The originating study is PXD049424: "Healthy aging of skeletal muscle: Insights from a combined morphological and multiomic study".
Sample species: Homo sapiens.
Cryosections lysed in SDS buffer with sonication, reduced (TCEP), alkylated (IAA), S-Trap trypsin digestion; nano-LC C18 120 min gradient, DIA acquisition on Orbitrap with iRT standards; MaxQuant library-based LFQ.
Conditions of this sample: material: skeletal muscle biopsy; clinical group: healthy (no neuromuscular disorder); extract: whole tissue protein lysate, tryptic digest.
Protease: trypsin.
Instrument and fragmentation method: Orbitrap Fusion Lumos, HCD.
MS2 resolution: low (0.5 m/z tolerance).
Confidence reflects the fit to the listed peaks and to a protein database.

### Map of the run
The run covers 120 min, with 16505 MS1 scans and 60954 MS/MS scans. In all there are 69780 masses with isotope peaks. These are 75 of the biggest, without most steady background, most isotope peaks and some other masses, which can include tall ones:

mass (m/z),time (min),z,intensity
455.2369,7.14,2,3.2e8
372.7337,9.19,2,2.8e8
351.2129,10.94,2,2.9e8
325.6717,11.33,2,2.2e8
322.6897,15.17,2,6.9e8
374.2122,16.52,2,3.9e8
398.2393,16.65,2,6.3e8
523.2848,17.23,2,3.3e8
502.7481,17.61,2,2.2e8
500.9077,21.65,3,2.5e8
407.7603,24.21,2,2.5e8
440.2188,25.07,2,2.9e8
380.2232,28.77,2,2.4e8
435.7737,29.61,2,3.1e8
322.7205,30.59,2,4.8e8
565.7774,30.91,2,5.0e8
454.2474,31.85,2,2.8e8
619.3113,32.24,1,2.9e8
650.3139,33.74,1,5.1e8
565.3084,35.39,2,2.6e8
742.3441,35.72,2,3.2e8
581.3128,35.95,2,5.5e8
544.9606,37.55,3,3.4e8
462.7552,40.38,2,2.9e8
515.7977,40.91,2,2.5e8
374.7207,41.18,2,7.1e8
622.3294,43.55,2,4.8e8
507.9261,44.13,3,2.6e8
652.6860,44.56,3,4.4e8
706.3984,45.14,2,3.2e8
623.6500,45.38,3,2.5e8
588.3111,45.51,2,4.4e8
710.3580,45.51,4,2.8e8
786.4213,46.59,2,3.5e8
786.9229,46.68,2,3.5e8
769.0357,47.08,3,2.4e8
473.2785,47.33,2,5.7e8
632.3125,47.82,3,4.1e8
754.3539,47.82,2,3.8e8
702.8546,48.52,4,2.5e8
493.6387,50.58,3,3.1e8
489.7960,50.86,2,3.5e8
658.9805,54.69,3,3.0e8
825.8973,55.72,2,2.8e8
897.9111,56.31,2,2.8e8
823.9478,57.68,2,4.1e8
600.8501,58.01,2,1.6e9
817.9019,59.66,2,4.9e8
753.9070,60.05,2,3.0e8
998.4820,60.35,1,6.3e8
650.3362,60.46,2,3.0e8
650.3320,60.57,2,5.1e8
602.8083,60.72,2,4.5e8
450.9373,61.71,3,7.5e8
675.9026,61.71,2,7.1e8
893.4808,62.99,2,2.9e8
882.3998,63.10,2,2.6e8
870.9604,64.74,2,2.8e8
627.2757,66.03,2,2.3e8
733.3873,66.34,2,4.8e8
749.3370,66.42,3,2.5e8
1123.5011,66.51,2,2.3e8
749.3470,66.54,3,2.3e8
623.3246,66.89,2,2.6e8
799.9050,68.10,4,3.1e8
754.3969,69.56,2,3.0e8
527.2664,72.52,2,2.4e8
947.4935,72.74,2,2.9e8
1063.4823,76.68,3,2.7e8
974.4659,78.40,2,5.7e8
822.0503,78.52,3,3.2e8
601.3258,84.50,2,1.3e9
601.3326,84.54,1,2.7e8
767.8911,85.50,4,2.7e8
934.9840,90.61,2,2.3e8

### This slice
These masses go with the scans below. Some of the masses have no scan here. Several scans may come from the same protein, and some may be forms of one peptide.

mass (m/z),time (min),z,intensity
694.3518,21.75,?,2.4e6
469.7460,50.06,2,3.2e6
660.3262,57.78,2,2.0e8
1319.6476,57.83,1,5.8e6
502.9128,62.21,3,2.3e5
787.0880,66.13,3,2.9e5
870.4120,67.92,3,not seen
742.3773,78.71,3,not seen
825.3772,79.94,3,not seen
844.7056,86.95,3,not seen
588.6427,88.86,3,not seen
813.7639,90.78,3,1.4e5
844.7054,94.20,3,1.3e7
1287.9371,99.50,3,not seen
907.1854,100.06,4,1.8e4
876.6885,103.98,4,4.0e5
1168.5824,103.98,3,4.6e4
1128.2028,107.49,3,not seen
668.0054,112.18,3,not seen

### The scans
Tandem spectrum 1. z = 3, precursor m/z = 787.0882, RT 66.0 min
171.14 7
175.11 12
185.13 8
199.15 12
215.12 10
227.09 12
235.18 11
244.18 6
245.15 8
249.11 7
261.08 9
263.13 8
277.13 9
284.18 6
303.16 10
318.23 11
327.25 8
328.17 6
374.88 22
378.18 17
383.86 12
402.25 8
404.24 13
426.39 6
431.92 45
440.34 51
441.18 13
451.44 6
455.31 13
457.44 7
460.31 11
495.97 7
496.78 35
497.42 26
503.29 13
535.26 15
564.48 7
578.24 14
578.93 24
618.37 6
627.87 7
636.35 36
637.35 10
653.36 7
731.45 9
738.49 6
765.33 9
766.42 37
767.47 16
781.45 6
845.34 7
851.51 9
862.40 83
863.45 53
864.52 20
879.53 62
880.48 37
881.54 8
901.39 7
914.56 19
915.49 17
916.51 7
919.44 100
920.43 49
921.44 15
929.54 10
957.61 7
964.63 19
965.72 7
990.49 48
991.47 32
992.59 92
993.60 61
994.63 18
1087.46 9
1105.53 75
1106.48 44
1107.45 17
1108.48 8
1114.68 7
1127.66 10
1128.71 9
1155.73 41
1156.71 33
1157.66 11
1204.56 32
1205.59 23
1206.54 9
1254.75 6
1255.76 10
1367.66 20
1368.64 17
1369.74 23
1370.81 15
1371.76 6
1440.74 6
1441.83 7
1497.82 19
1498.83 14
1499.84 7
Best match: RIGQPTLLLYVDAGPETMTQR, probability 99%
Source protein: Adenylate kinase isoenzyme 1 (AK1, P00568)
Fragment matches: 175.11 is y(1) | 277.13 is b(5)^2 | 303.16 is y(2) | 327.25 is b(3) | 383.86 is b(7)^2 | 404.24 is y(3) | 431.92 is y(7)^2 | 440.34 is b(8)^2 | 455.31 is b(4) | 460.31 is y(8)^2 | 495.97 is y(9)^2 | 496.78 is b(9)^2 | 535.26 is y(4) | 578.24 is b(10)^2 | 618.37 is y(5)-H2O | 627.87 is b(11)^2 | 636.35 is y(5) | 637.35 is y(5) iso1 | 653.36 is b(6) | 738.49 is a(7) | 765.33 is y(6) | 766.42 is b(7) | 767.47 is b(7) iso1 | 851.51 is a(8) | 862.40 is y(7) | 863.45 is y(7) iso1 | 879.53 is b(8) | 880.48 is b(8) iso1 | 901.39 is y(8)-H2O | 919.44 is y(8) | 920.43 is y(8) iso1 | 964.63 is a(9) | 990.49 is y(9) | 991.47 is y(9) iso1 | 992.59 is b(9) | 993.60 is b(9) iso1 | 1087.46 is y(10)-H2O | 1105.53 is y(10) | 1106.48 is y(10) iso1 | 1155.73 is b(10) | 1156.71 is b(10) iso1 | 1204.56 is y(11) | 1205.59 is y(11) iso1 | 1254.75 is b(11) | 1367.66 is y(12) | 1368.64 is y(12) iso1 | 1369.74 is b(12) | 1370.81 is b(12) iso1 | 1440.74 is b(13) | 1441.83 is b(13) iso1 | 1497.82 is b(14) | 1498.83 is b(14) iso1

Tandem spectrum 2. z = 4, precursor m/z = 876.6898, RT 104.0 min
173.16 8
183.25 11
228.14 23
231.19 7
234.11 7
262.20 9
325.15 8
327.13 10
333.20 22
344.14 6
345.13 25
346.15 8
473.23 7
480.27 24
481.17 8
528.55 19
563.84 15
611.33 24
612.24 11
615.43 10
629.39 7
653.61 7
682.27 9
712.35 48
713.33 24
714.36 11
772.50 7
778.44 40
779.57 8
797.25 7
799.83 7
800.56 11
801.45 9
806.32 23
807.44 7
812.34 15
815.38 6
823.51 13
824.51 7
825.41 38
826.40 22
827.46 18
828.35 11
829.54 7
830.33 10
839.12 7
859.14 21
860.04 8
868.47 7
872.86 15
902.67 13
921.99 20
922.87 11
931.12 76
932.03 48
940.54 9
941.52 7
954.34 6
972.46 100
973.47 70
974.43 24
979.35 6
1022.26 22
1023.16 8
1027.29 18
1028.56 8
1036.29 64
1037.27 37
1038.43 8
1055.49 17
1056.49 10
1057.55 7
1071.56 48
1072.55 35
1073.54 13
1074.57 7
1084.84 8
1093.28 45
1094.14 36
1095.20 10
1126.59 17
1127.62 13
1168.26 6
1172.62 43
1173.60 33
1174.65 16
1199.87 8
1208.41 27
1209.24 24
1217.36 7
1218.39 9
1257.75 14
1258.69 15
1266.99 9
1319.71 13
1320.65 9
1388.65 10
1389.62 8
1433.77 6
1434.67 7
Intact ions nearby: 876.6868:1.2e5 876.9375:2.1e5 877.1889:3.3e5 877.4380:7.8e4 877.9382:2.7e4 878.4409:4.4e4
Best match: LNVKNEELDAMMKEASGPINFTVFLTMFGEK, probability 99%
Source protein: Myosin regulatory light chain 11 (MYL11, Q96A32)
Fragment matches: 228.14 is b(2) | 327.13 is b(3) | 333.20 is y(3) | 480.27 is y(4) | 481.17 is y(4) iso1 | 528.55 is b(9)^2 | 563.84 is b(10)^2 | 611.33 is y(5) | 612.24 is y(5) iso1 | 629.39 is b(11)^2 | 712.35 is y(6) | 713.33 is y(6) iso1 | 778.44 is b(21)^3 | 823.51 is b(14)^2 | 825.41 is y(7) | 826.40 is y(7) iso1 | 859.14 is b(15)^2 | 902.67 is b(16)^2 | 931.12 is b(17)^2 | 940.54 is b(8) | 941.52 is b(8) iso1 | 972.46 is y(8) | 973.47 is y(8) iso1 | 1036.29 is b(19)^2 | 1055.49 is b(9) | 1056.49 is b(9) iso1 | 1071.56 is y(9) | 1072.55 is y(9) iso1 | 1093.28 is b(20)^2 | 1126.59 is b(10) | 1127.62 is b(10) iso1 | 1172.62 is y(10) | 1173.60 is y(10) iso1 | 1217.36 is b(22)^2 | 1257.75 is b(23)-H2O^2 or b(11) | 1319.71 is y(11) | 1320.65 is y(11) iso1 | 1388.65 is b(12) | 1389.62 is b(12) iso1 | 1433.77 is y(12) | 1434.67 is y(12) iso1

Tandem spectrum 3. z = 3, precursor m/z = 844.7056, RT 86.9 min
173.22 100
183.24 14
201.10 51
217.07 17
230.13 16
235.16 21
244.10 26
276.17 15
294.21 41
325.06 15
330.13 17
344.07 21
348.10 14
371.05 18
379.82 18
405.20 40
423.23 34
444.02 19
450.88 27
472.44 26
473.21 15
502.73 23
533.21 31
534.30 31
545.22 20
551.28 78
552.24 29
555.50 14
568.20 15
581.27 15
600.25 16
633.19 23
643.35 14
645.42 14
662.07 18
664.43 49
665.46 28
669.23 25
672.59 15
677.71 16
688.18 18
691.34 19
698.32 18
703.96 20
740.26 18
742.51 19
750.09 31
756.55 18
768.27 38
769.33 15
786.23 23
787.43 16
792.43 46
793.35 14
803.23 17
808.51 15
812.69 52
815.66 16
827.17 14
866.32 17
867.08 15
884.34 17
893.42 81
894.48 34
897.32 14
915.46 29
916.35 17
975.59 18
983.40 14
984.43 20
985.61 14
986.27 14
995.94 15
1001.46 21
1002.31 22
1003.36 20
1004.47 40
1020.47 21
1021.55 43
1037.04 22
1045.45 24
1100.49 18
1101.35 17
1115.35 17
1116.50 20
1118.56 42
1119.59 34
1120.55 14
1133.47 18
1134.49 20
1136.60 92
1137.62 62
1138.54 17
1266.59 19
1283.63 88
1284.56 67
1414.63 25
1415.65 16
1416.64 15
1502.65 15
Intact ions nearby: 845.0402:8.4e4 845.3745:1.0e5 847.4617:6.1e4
Best match: TVEGGSS[Phospho]SVFSMFDQTQIQEFK, probability 45% / TVEGGS[Phospho]SSVFSMFDQTQIQEFK, probability 30% / TVEGGSSS[Phospho]VFSMFDQTQIQEFK, probability 20%
Localization is not certain.
Source protein: Myosin regulatory light chain 11 (MYL11, Q96A32)
Fragment matches (top candidate): 173.22 is a(2) | 201.10 is b(2) | 276.17 is y(2)-H2O or y(4)^2 | 294.21 is y(2) | 330.13 is b(3) | 405.20 is y(3)-H2O | 423.23 is y(3) | 551.28 is y(4) | 552.24 is y(4) iso1 | 600.25 is b(7)-H3PO4 | 664.43 is y(5) | 698.32 is b(7) | 756.55 is b(14)^2 | 792.43 is y(6) | 793.35 is y(6) iso1 | 866.32 is b(9)-H2O | 884.34 is b(9) | 893.42 is y(7) | 894.48 is y(7) iso1 | 995.94 is y(17)-H3PO4^2 | 1001.46 is y(16)^2 | 1004.47 is y(8)-NH3 | 1020.47 is b(11)-H3PO4 | 1021.55 is y(8) | 1045.45 is y(17)^2 | 1118.56 is b(11) or y(9)-H2O | 1136.60 is y(9) | 1137.62 is y(9) iso1 | 1266.59 is y(10)-NH3 | 1283.63 is y(10) | 1284.56 is y(10) iso1 | 1414.63 is y(11) | 1415.65 is y(11) iso1

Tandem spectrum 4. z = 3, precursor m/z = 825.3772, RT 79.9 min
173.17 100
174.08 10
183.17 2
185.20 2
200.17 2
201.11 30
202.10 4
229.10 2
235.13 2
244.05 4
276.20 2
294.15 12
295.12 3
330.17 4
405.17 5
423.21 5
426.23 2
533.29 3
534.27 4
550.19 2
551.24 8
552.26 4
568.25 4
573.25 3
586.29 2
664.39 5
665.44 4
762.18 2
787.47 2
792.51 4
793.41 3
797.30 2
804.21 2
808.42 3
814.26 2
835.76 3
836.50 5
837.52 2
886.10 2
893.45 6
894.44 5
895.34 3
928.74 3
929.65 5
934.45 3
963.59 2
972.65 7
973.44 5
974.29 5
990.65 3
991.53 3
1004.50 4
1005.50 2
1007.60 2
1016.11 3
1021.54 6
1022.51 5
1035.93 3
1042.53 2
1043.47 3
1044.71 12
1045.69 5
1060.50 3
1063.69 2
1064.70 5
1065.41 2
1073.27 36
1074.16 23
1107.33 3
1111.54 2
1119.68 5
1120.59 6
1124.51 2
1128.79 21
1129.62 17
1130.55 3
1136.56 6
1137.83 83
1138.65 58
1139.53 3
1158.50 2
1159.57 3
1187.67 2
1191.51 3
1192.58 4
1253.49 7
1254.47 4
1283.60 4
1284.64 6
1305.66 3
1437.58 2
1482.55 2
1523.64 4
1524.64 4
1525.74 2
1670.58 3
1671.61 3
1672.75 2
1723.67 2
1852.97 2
Best match: unassigned

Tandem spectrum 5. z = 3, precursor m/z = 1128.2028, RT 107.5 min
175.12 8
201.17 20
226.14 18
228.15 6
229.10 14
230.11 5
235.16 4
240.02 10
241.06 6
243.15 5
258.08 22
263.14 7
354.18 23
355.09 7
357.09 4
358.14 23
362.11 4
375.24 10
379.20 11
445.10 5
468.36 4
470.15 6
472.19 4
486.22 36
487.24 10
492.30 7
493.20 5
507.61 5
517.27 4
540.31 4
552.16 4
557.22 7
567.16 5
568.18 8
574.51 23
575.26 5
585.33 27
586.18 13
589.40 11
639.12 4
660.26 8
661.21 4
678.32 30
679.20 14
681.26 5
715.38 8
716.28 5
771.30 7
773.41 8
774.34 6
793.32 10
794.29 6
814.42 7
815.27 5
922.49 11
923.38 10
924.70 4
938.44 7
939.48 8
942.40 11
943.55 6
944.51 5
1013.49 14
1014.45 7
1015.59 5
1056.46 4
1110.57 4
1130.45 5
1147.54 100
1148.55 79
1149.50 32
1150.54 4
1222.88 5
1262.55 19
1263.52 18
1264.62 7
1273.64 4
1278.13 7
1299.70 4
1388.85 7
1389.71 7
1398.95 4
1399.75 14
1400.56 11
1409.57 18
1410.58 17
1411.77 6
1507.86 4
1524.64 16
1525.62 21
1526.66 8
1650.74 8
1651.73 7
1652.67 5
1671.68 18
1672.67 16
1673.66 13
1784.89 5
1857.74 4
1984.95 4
Best match: DIEQVPQQPTYVQALFDFDPQEDGELGFR picked at isotope +1, probability 85%
Source protein: Growth factor receptor-bound protein 2 (GRB2, P62993)
Fragment matches: 175.12 is y(1) | 201.17 is a(2) | 229.10 is b(2) | 358.14 is b(3) | 379.20 is y(3) | 486.22 is b(4) | 487.24 is b(4) iso1 | 492.30 is y(4) | 568.18 is b(5)-NH3 | 574.51 is y(10)^2 | 585.33 is b(5) | 586.18 is b(5) iso1 | 660.26 is y(6)-H2O | 661.21 is y(6)-H2O iso1 | 678.32 is y(6) | 679.20 is y(6) iso1 | 793.32 is y(7) | 794.29 is y(7) iso1 | 922.49 is y(8) | 938.44 is b(8) | 1130.45 is y(10)-NH3 | 1147.54 is y(10) | 1148.55 is y(10) iso1 | 1262.55 is y(11) | 1263.52 is y(11) iso1 | 1299.70 is b(11) | 1409.57 is y(12) | 1410.58 is y(12) iso1 | 1524.64 is y(13) | 1671.68 is y(14) | 1672.67 is y(14) iso1 | 1784.89 is y(15)

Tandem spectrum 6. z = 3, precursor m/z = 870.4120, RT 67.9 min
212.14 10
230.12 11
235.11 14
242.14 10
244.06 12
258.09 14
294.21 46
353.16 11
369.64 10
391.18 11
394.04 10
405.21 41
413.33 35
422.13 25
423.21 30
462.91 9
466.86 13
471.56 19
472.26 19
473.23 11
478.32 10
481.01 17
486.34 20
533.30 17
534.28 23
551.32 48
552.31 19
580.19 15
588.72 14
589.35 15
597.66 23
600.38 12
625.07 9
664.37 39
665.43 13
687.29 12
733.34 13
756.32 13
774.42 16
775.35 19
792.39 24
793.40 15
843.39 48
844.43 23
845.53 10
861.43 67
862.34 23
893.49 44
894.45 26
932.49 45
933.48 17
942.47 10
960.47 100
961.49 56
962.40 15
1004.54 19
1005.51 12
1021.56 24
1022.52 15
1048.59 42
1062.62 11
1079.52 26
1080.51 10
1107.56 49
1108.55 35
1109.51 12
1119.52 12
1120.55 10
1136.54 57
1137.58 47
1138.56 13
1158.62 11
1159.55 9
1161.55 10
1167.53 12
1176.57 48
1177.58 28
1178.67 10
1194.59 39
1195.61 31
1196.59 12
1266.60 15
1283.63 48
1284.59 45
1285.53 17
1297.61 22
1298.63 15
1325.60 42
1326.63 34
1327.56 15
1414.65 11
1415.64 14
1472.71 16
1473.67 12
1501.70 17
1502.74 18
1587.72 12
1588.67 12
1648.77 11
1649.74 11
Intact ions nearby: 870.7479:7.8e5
Best match: RTVEGGSSSVFSMFDQ[Deamidated]TQIQEFK, probability 60% / RTVEGGSSSVFSMFDQTQ[Deamidated]IQEFK, probability 25% / RTVEGGSSSVFSMFDQTQIQEFK picked at isotope +1, probability 10%
Source protein: Myosin regulatory light chain 11 (MYL11, Q96A32)
Fragment matches (top candidate): 212.14 is y(3)^2 | 230.12 is a(2) | 258.09 is b(2) | 294.21 is y(2) | 405.21 is y(3)-H2O | 423.21 is y(3) | 481.01 is b(10)^2 | 486.34 is b(4) | 533.30 is y(4)-H2O | 534.28 is y(4)-NH3 | 551.32 is y(4) | 552.31 is y(4) iso1 | 600.38 is b(6) | 664.37 is y(5) | 665.43 is y(5) iso1 | 687.29 is b(7) | 774.42 is b(8) | 792.39 is y(6) | 793.40 is y(6) iso1 | 843.39 is b(9)-H2O | 861.43 is b(9) | 862.34 is b(9) iso1 | 893.49 is y(7) | 894.45 is y(7) iso1 | 932.49 is a(10) | 942.47 is b(10)-H2O | 960.47 is b(10) | 961.49 is b(10) iso1 | 1004.54 is y(8)-H2O | 1022.52 is y(8) | 1062.62 is y(19)^2 | 1107.56 is b(11) | 1108.55 is b(11) iso1 | 1119.52 is y(9)-H2O | 1137.58 is y(9) | 1138.56 is y(9) iso1 | 1158.62 is b(21)^2 | 1176.57 is y(21)^2 | 1194.59 is b(12) | 1195.61 is b(12) iso1 | 1266.60 is y(10)-H2O | 1284.59 is y(10) | 1285.53 is y(10) iso1 | 1325.60 is b(13) | 1326.63 is b(13) iso1 | 1415.64 is y(11) | 1472.71 is b(14) | 1473.67 is b(14) iso1 | 1502.74 is y(12) | 1587.72 is b(15) | 1588.67 is b(15) iso1

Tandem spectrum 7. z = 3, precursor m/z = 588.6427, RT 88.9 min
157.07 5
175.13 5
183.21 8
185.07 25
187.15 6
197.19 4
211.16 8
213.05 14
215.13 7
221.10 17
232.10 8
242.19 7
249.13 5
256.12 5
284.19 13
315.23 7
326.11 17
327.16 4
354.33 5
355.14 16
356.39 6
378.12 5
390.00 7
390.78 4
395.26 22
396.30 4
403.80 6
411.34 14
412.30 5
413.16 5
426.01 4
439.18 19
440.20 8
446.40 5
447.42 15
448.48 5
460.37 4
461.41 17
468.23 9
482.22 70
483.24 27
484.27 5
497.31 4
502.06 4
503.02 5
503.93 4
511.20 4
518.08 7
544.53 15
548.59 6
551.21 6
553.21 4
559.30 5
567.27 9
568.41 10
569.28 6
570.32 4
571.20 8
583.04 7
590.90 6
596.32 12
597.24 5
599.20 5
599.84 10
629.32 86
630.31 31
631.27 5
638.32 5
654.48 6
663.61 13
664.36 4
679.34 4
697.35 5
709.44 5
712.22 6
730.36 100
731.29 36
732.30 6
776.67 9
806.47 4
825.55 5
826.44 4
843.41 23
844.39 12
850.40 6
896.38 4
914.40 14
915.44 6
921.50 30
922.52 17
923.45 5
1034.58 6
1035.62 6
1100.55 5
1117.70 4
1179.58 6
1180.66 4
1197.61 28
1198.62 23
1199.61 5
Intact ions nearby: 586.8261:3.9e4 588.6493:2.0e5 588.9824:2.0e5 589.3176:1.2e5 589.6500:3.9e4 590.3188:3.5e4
Best match: CPLPRPWALTFSYGR, probability 99%
Source protein: Fructose-bisphosphate aldolase C (ALDOC, P09972)
Fragment matches: 157.07 is y(1)-H2O | 175.13 is y(1) | 215.13 is y(2)-NH3 | 232.10 is y(2) | 284.19 is b(5)^2 | 395.26 is y(3) | 396.30 is y(3) iso1 | 411.34 is b(4) | 412.30 is b(4) iso1 | 461.41 is b(8)^2 | 482.22 is y(4) | 483.24 is y(4) iso1 | 567.27 is b(5) | 568.41 is b(10)^2 | 629.32 is y(5) | 630.31 is y(5) iso1 | 730.36 is y(6) | 731.29 is y(6) iso1 | 843.41 is y(7) | 844.39 is y(7) iso1 | 850.40 is b(7) | 914.40 is y(8) | 915.44 is y(8) iso1 | 921.50 is b(8) | 922.52 is b(8) iso1 | 1034.58 is b(9) | 1100.55 is y(9) | 1197.61 is y(10) | 1198.62 is y(10) iso1

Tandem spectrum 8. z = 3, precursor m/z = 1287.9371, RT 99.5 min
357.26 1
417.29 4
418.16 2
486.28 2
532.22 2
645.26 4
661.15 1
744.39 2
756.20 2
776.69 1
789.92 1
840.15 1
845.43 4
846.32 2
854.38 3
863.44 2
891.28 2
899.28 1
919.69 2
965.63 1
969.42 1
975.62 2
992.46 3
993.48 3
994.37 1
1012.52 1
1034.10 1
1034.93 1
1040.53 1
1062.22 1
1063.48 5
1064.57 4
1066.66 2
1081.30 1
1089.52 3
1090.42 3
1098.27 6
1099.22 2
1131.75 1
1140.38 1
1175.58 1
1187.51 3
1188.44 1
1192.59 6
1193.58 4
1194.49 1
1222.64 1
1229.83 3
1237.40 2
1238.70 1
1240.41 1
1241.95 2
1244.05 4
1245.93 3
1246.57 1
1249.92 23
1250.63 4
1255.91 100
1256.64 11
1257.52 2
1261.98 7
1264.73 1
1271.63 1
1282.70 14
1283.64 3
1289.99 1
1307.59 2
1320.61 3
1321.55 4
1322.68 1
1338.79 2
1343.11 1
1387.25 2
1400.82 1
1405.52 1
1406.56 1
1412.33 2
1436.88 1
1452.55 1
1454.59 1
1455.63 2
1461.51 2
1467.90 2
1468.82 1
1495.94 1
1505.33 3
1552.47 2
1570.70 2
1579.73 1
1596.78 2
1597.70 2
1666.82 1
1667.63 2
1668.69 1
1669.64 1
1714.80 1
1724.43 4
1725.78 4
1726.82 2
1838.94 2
Best match: RTVEGGS[Phospho]SSVFSMFDQTQIQEFKEAFTVIDQNR, probability 40% / RTVEGGSS[Phospho]SVFSMFDQTQIQEFKEAFTVIDQNR, probability 35% / RTVEGGSSS[Phospho]VFSMFDQTQIQEFKEAFTVIDQNR, probability 20%
Localization is not certain.
Source protein: Myosin regulatory light chain 11 (MYL11, Q96A32)
Fragment matches (top candidate): 417.29 is y(3) | 418.16 is y(3) iso1 | 486.28 is b(4) | 532.22 is y(4) | 645.26 is y(5) | 744.39 is y(6) | 845.43 is y(7) | 846.32 is y(7) iso1 | 854.38 is b(8) | 992.46 is y(8) | 1063.48 is y(9) | 1064.57 is y(9) iso1 | 1098.27 is y(18)^2 | 1187.51 is b(11) | 1188.44 is b(11) iso1 | 1192.59 is y(10) | 1193.58 is y(10) iso1 | 1256.64 is b(12)-H2O | 1257.52 is b(12)-H2O iso1 | 1307.59 is b(13)-H3PO4 | 1320.61 is y(11) | 1461.51 is y(24)^2 | 1467.90 is y(12) | 1468.82 is y(12) iso1 | 1596.78 is y(13) | 1597.70 is y(13) iso1

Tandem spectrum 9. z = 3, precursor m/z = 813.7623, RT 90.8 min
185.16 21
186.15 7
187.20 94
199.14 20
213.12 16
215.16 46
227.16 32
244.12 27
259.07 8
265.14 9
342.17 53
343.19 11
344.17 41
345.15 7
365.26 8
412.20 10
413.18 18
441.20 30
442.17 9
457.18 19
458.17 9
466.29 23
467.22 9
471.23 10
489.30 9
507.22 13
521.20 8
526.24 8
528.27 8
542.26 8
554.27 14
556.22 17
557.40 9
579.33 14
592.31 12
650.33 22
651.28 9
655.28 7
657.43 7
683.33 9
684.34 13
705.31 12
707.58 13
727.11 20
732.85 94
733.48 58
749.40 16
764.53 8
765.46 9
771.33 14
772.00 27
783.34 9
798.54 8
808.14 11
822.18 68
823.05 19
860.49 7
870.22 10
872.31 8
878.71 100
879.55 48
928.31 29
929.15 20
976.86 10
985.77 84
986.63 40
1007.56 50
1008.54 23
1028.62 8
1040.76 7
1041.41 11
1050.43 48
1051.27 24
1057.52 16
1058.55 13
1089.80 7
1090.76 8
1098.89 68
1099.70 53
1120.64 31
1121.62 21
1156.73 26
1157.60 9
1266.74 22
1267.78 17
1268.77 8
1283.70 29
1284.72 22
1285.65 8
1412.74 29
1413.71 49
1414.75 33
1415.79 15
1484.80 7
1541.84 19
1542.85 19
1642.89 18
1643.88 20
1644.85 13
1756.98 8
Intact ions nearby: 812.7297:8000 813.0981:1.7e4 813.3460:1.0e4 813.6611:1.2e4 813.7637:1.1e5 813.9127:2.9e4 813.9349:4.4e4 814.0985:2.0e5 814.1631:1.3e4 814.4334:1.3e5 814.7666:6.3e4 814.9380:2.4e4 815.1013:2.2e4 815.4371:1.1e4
Best match: unidentified

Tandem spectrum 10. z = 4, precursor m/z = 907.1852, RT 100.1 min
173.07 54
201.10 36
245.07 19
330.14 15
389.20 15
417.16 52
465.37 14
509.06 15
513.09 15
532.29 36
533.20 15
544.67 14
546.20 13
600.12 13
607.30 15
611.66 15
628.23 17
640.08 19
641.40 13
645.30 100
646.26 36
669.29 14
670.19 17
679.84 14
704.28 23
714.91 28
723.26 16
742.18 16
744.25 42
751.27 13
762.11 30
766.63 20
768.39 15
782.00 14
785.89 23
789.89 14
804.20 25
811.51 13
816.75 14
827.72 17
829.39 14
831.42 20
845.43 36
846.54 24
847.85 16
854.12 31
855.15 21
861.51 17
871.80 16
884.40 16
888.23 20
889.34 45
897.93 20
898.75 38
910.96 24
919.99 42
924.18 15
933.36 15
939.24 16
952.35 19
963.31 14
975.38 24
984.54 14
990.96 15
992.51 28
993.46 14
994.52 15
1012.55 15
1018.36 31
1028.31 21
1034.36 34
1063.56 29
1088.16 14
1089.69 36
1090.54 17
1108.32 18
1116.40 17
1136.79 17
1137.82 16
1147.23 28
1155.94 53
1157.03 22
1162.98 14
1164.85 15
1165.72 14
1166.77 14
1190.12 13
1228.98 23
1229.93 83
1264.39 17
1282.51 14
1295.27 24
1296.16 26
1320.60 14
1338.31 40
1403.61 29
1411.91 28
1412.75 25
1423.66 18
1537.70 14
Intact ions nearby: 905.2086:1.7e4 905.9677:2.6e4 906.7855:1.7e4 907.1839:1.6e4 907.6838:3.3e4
Best match: TVEGGSSSVFSMFDQTQIQEFKEAFTVIDQNR, probability 99%
Source protein: Myosin regulatory light chain 11 (MYL11, Q96A32)
Fragment matches: 173.07 is a(2) | 201.10 is b(2) | 330.14 is b(3) | 417.16 is y(3) | 532.29 is y(4) | 533.20 is y(4) iso1 | 645.30 is y(5) | 646.26 is y(5) iso1 | 744.25 is y(6) | 845.43 is y(7) | 846.54 is y(7) iso1 | 992.51 is y(8) | 993.46 is y(8) iso1 | 1034.36 is y(17)^2 | 1063.56 is y(9) | 1155.94 is y(19)^2 | 1320.60 is y(11) | 1338.31 is y(22)^2 | 1411.91 is y(23)^2

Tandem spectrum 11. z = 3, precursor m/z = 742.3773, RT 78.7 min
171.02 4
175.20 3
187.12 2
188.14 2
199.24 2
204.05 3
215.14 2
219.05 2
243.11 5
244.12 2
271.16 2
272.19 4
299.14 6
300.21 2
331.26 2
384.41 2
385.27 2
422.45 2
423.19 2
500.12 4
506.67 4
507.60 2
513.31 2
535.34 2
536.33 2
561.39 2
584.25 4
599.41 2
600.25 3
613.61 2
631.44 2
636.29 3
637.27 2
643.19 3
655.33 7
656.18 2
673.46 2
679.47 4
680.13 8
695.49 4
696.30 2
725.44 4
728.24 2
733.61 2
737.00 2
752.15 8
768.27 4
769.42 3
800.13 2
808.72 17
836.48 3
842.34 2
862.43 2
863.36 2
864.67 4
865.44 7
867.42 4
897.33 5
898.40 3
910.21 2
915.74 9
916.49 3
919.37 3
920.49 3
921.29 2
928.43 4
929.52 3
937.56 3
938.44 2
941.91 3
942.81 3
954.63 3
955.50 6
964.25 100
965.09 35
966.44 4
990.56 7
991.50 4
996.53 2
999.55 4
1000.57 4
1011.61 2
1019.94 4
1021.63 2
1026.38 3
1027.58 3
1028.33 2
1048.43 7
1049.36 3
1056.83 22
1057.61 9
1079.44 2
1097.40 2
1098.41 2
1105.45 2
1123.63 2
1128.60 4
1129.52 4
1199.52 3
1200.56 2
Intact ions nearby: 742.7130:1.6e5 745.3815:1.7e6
Relative to scan 1, this peptide measures about 134.13 Da lighter. Shared peaks include that scan's y(1), y(5), y(8) and y(9).
Best match: IGQPTLLLYVDAGPETMTQR and a sodium ion in place of a proton (+21.982 Da), position not fixed by the fragments, probability 90%
Source protein: Adenylate kinase isoenzyme 1 (AK1, P00568)
Fragment matches: 171.02 is b(2) | 175.20 is y(1) | 271.16 is a(3) | 299.14 is b(3) | 636.29 is y(5) | 752.15 is y(13)^2 | 808.72 is y(14)^2 | 836.48 is b(8) | 915.74 is y(16)^2 | 919.37 is y(8) | 964.25 is y(17)^2 | 990.56 is y(9) | 991.50 is y(9) iso1 | 999.55 is b(9) | 1056.83 is y(19)^2

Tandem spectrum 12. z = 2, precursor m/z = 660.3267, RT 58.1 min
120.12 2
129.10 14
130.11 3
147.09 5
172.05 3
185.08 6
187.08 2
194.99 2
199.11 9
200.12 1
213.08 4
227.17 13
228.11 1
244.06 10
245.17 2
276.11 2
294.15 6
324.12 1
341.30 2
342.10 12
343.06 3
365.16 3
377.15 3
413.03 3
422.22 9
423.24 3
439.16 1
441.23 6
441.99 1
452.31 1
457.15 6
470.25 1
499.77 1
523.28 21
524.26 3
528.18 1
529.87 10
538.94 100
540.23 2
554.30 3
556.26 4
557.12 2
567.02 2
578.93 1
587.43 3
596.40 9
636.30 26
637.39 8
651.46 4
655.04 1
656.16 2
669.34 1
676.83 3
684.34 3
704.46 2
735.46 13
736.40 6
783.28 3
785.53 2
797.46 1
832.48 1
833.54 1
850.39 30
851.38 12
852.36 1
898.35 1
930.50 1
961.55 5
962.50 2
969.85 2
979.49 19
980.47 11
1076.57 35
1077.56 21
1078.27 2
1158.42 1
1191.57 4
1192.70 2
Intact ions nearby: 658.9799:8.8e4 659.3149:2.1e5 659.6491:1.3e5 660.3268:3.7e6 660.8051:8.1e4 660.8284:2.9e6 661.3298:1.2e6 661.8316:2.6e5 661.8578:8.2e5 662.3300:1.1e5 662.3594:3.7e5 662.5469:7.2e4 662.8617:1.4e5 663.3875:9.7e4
Best match: GADPEDVITGAFK, probability 99%
Source protein: Myosin regulatory light chain 11 (MYL11, Q96A32)
Fragment matches: 129.10 is b(2) or y(1)-H2O | 147.09 is y(1) | 244.06 is b(3) | 276.11 is y(2)-H2O | 294.15 is y(2) | 365.16 is y(3) | 422.22 is y(4) | 423.24 is y(4) iso1 | 523.28 is y(5) | 524.26 is y(5) iso1 | 529.87 is y(10)-H2O^2 | 538.94 is y(10)^2 | 596.40 is y(11)^2 | 636.30 is y(6) | 637.39 is y(6) iso1 | 651.46 is parent-H2O^2 | 684.34 is b(7) | 735.46 is y(7) | 736.40 is y(7) iso1 | 850.39 is y(8) | 851.38 is y(8) iso1 | 898.35 is b(9) | 961.55 is y(9)-H2O | 979.49 is y(9) | 980.47 is y(9) iso1 | 1076.57 is y(10) | 1077.56 is y(10) iso1 | 1191.57 is y(11) | 1192.70 is y(11) iso1

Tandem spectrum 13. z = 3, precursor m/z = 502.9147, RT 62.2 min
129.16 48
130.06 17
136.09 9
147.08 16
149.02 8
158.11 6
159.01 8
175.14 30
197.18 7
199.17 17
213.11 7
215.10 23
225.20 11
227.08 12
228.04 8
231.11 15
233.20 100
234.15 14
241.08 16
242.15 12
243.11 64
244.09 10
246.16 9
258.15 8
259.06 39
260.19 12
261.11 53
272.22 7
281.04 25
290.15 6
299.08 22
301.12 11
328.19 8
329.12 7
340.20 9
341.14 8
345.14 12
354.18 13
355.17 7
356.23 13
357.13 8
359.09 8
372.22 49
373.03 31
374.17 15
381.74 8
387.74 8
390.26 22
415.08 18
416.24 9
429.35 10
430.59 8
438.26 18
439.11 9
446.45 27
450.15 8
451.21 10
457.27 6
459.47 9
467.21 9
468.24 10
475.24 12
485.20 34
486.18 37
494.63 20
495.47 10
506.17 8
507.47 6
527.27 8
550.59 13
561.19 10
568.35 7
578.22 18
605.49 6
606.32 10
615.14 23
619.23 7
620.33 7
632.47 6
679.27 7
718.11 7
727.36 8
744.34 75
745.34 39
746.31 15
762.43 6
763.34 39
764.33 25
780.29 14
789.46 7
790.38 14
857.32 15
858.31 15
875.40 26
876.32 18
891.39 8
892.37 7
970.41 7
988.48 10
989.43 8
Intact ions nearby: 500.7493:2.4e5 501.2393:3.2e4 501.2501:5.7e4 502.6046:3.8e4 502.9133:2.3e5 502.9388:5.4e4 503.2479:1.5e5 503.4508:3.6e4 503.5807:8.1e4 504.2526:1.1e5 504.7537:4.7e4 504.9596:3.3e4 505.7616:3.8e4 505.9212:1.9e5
Best match: no peptide assigned

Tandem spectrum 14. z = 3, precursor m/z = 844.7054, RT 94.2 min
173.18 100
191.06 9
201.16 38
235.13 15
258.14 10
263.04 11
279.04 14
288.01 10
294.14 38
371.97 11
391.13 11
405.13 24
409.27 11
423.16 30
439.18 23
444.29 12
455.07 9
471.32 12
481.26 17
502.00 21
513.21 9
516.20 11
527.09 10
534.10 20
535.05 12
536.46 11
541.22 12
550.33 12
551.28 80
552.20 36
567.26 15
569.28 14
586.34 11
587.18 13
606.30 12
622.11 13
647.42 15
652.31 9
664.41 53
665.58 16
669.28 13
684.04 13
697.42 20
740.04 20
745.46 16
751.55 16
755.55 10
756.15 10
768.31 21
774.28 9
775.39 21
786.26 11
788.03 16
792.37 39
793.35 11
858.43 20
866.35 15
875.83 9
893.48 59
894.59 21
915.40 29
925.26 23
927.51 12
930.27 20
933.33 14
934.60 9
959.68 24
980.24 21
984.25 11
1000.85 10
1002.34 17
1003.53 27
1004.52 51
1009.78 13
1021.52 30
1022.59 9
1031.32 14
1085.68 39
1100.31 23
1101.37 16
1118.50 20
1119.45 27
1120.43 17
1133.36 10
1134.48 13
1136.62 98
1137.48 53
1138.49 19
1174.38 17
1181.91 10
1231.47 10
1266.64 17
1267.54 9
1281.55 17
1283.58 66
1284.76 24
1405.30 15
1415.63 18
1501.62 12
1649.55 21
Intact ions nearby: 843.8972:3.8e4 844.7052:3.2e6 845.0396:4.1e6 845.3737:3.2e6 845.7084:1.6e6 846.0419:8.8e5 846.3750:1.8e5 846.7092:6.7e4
Best match: TVEGGSS[Phospho]SVFSMFDQTQIQEFK, probability 40% / TVEGGS[Phospho]SSVFSMFDQTQIQEFK, probability 30% / TVEGGSSS[Phospho]VFSMFDQTQIQEFK, probability 25%
Localization is not certain.
Source protein: Myosin regulatory light chain 11 (MYL11, Q96A32)
Fragment matches (top candidate): 173.18 is a(2) | 201.16 is b(2) | 294.14 is y(2) | 423.16 is y(3) | 444.29 is b(5) | 513.21 is b(6)-H2O | 551.28 is y(4) | 552.20 is y(4) iso1 | 664.41 is y(5) | 665.58 is y(5) iso1 | 751.55 is y(12)^2 | 775.39 is y(6)-NH3 | 786.26 is b(9)-H3PO4 | 792.37 is y(6) | 793.35 is y(6) iso1 | 866.35 is b(9)-H2O | 893.48 is y(7) | 894.59 is y(7) iso1 | 933.33 is b(10)-H3PO4 | 1003.53 is y(8)-H2O | 1004.52 is y(8)-NH3 | 1021.52 is y(8) | 1022.59 is y(8) iso1 | 1031.32 is b(10) | 1118.50 is b(11) or y(9)-H2O | 1136.62 is y(9) | 1137.48 is y(9) iso1 | 1231.47 is b(12)-H2O | 1266.64 is y(10)-NH3 | 1267.54 is y(10)-NH3 iso1 | 1283.58 is y(10) | 1284.76 is y(10) iso1 | 1501.62 is y(12)

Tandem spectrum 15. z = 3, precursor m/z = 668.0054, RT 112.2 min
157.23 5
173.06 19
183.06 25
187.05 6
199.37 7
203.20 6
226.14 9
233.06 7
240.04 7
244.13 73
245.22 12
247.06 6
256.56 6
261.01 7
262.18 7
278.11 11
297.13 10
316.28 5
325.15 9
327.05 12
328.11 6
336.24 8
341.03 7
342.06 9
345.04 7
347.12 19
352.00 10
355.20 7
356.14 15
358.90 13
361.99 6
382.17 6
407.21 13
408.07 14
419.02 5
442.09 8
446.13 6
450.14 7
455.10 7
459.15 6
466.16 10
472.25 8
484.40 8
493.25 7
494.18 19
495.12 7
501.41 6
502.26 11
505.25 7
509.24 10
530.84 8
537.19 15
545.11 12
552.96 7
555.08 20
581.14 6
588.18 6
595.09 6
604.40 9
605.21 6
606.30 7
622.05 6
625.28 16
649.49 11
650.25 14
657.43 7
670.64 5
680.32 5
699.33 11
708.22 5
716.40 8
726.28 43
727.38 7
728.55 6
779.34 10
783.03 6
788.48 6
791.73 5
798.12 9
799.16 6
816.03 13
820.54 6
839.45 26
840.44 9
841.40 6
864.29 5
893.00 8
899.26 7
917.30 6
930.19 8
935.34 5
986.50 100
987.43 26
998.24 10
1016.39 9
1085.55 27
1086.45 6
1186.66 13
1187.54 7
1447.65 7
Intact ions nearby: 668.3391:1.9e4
Best match: EASGPINFTVFLTMFGE[Methyl]K, probability 80% / EASGPINFTVFLTMFGEK[Methyl], probability 5%
Localization is not certain.
Source protein: Myosin regulatory light chain 11 (MYL11, Q96A32)
Fragment matches (top candidate): 173.06 is a(2) | 183.06 is b(2)-H2O | 278.11 is b(6)^2 | 327.05 is b(4)-H2O | 345.04 is b(4) | 347.12 is y(3) | 442.09 is b(5) | 450.14 is b(9)-H2O^2 | 459.15 is b(9)^2 | 494.18 is y(4) | 495.12 is y(4) iso1 | 509.24 is b(10)^2 | 537.19 is b(6)-H2O | 625.28 is y(5) | 680.32 is b(13)-H2O^2 | 708.22 is y(6)-H2O | 726.28 is y(6) | 727.38 is y(6) iso1 | 839.45 is y(7) | 840.44 is y(7) iso1 | 917.30 is b(9) | 986.50 is y(8) | 987.43 is y(8) iso1 | 1016.39 is b(10) | 1085.55 is y(9) | 1086.45 is y(9) iso1 | 1186.66 is y(10) | 1187.54 is y(10) iso1 | 1447.65 is y(12)

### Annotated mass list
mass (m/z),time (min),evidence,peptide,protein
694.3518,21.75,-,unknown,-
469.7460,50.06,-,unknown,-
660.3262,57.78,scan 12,GADPEDVITGAFK,MYL11
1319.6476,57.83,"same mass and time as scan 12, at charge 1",GADPEDVITGAFK,MYL11
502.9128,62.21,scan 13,unknown,-
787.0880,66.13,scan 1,RIGQPTLLLYVDAGPETMTQR,AK1
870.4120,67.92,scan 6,RTVEGGSSSVFSMFDQ[Deamidated]TQIQEFK (modification uncertain),MYL11
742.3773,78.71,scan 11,"IGQPTLLLYVDAGPETMTQR, carrying a sodium ion in place of a proton (+21.982 Da) at an undetermined site",AK1
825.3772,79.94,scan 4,unknown,-
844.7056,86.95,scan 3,TVEGGSS[Phospho]SVFSMFDQTQIQEFK (site uncertain),MYL11
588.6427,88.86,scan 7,CPLPRPWALTFSYGR,ALDOC
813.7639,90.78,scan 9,unknown,-
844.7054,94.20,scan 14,TVEGGSS[Phospho]SVFSMFDQTQIQEFK (site uncertain),MYL11
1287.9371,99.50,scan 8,RTVEGGS[Phospho]SSVFSMFDQTQIQEFKEAFTVIDQNR (site uncertain),MYL11
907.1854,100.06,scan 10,TVEGGSSSVFSMFDQTQIQEFKEAFTVIDQNR,MYL11
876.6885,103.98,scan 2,LNVKNEELDAMMKEASGPINFTVFLTMFGEK,MYL11
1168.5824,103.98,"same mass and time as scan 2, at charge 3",LNVKNEELDAMMKEASGPINFTVFLTMFGEK,MYL11
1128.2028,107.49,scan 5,DIEQVPQQPTYVQALFDFDPQEDGELGFR picked at isotope +1,GRB2
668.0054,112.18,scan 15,EASGPINFTVFLTMFGE[Methyl]K (site uncertain),MYL11

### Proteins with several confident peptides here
- Scans 1 and 11: 2 peptides of Adenylate kinase isoenzyme 1 (AK1, P00568). These scans cover residues 108-128 of its 194 residues.
- Scans 2, 3, 6, 8, 10, 12, 14 and 15: 7 peptides of Myosin regulatory light chain 11 (MYL11, Q96A32). These scans cover residues 9-41, 60-90 and 93-105 of its 169 residues.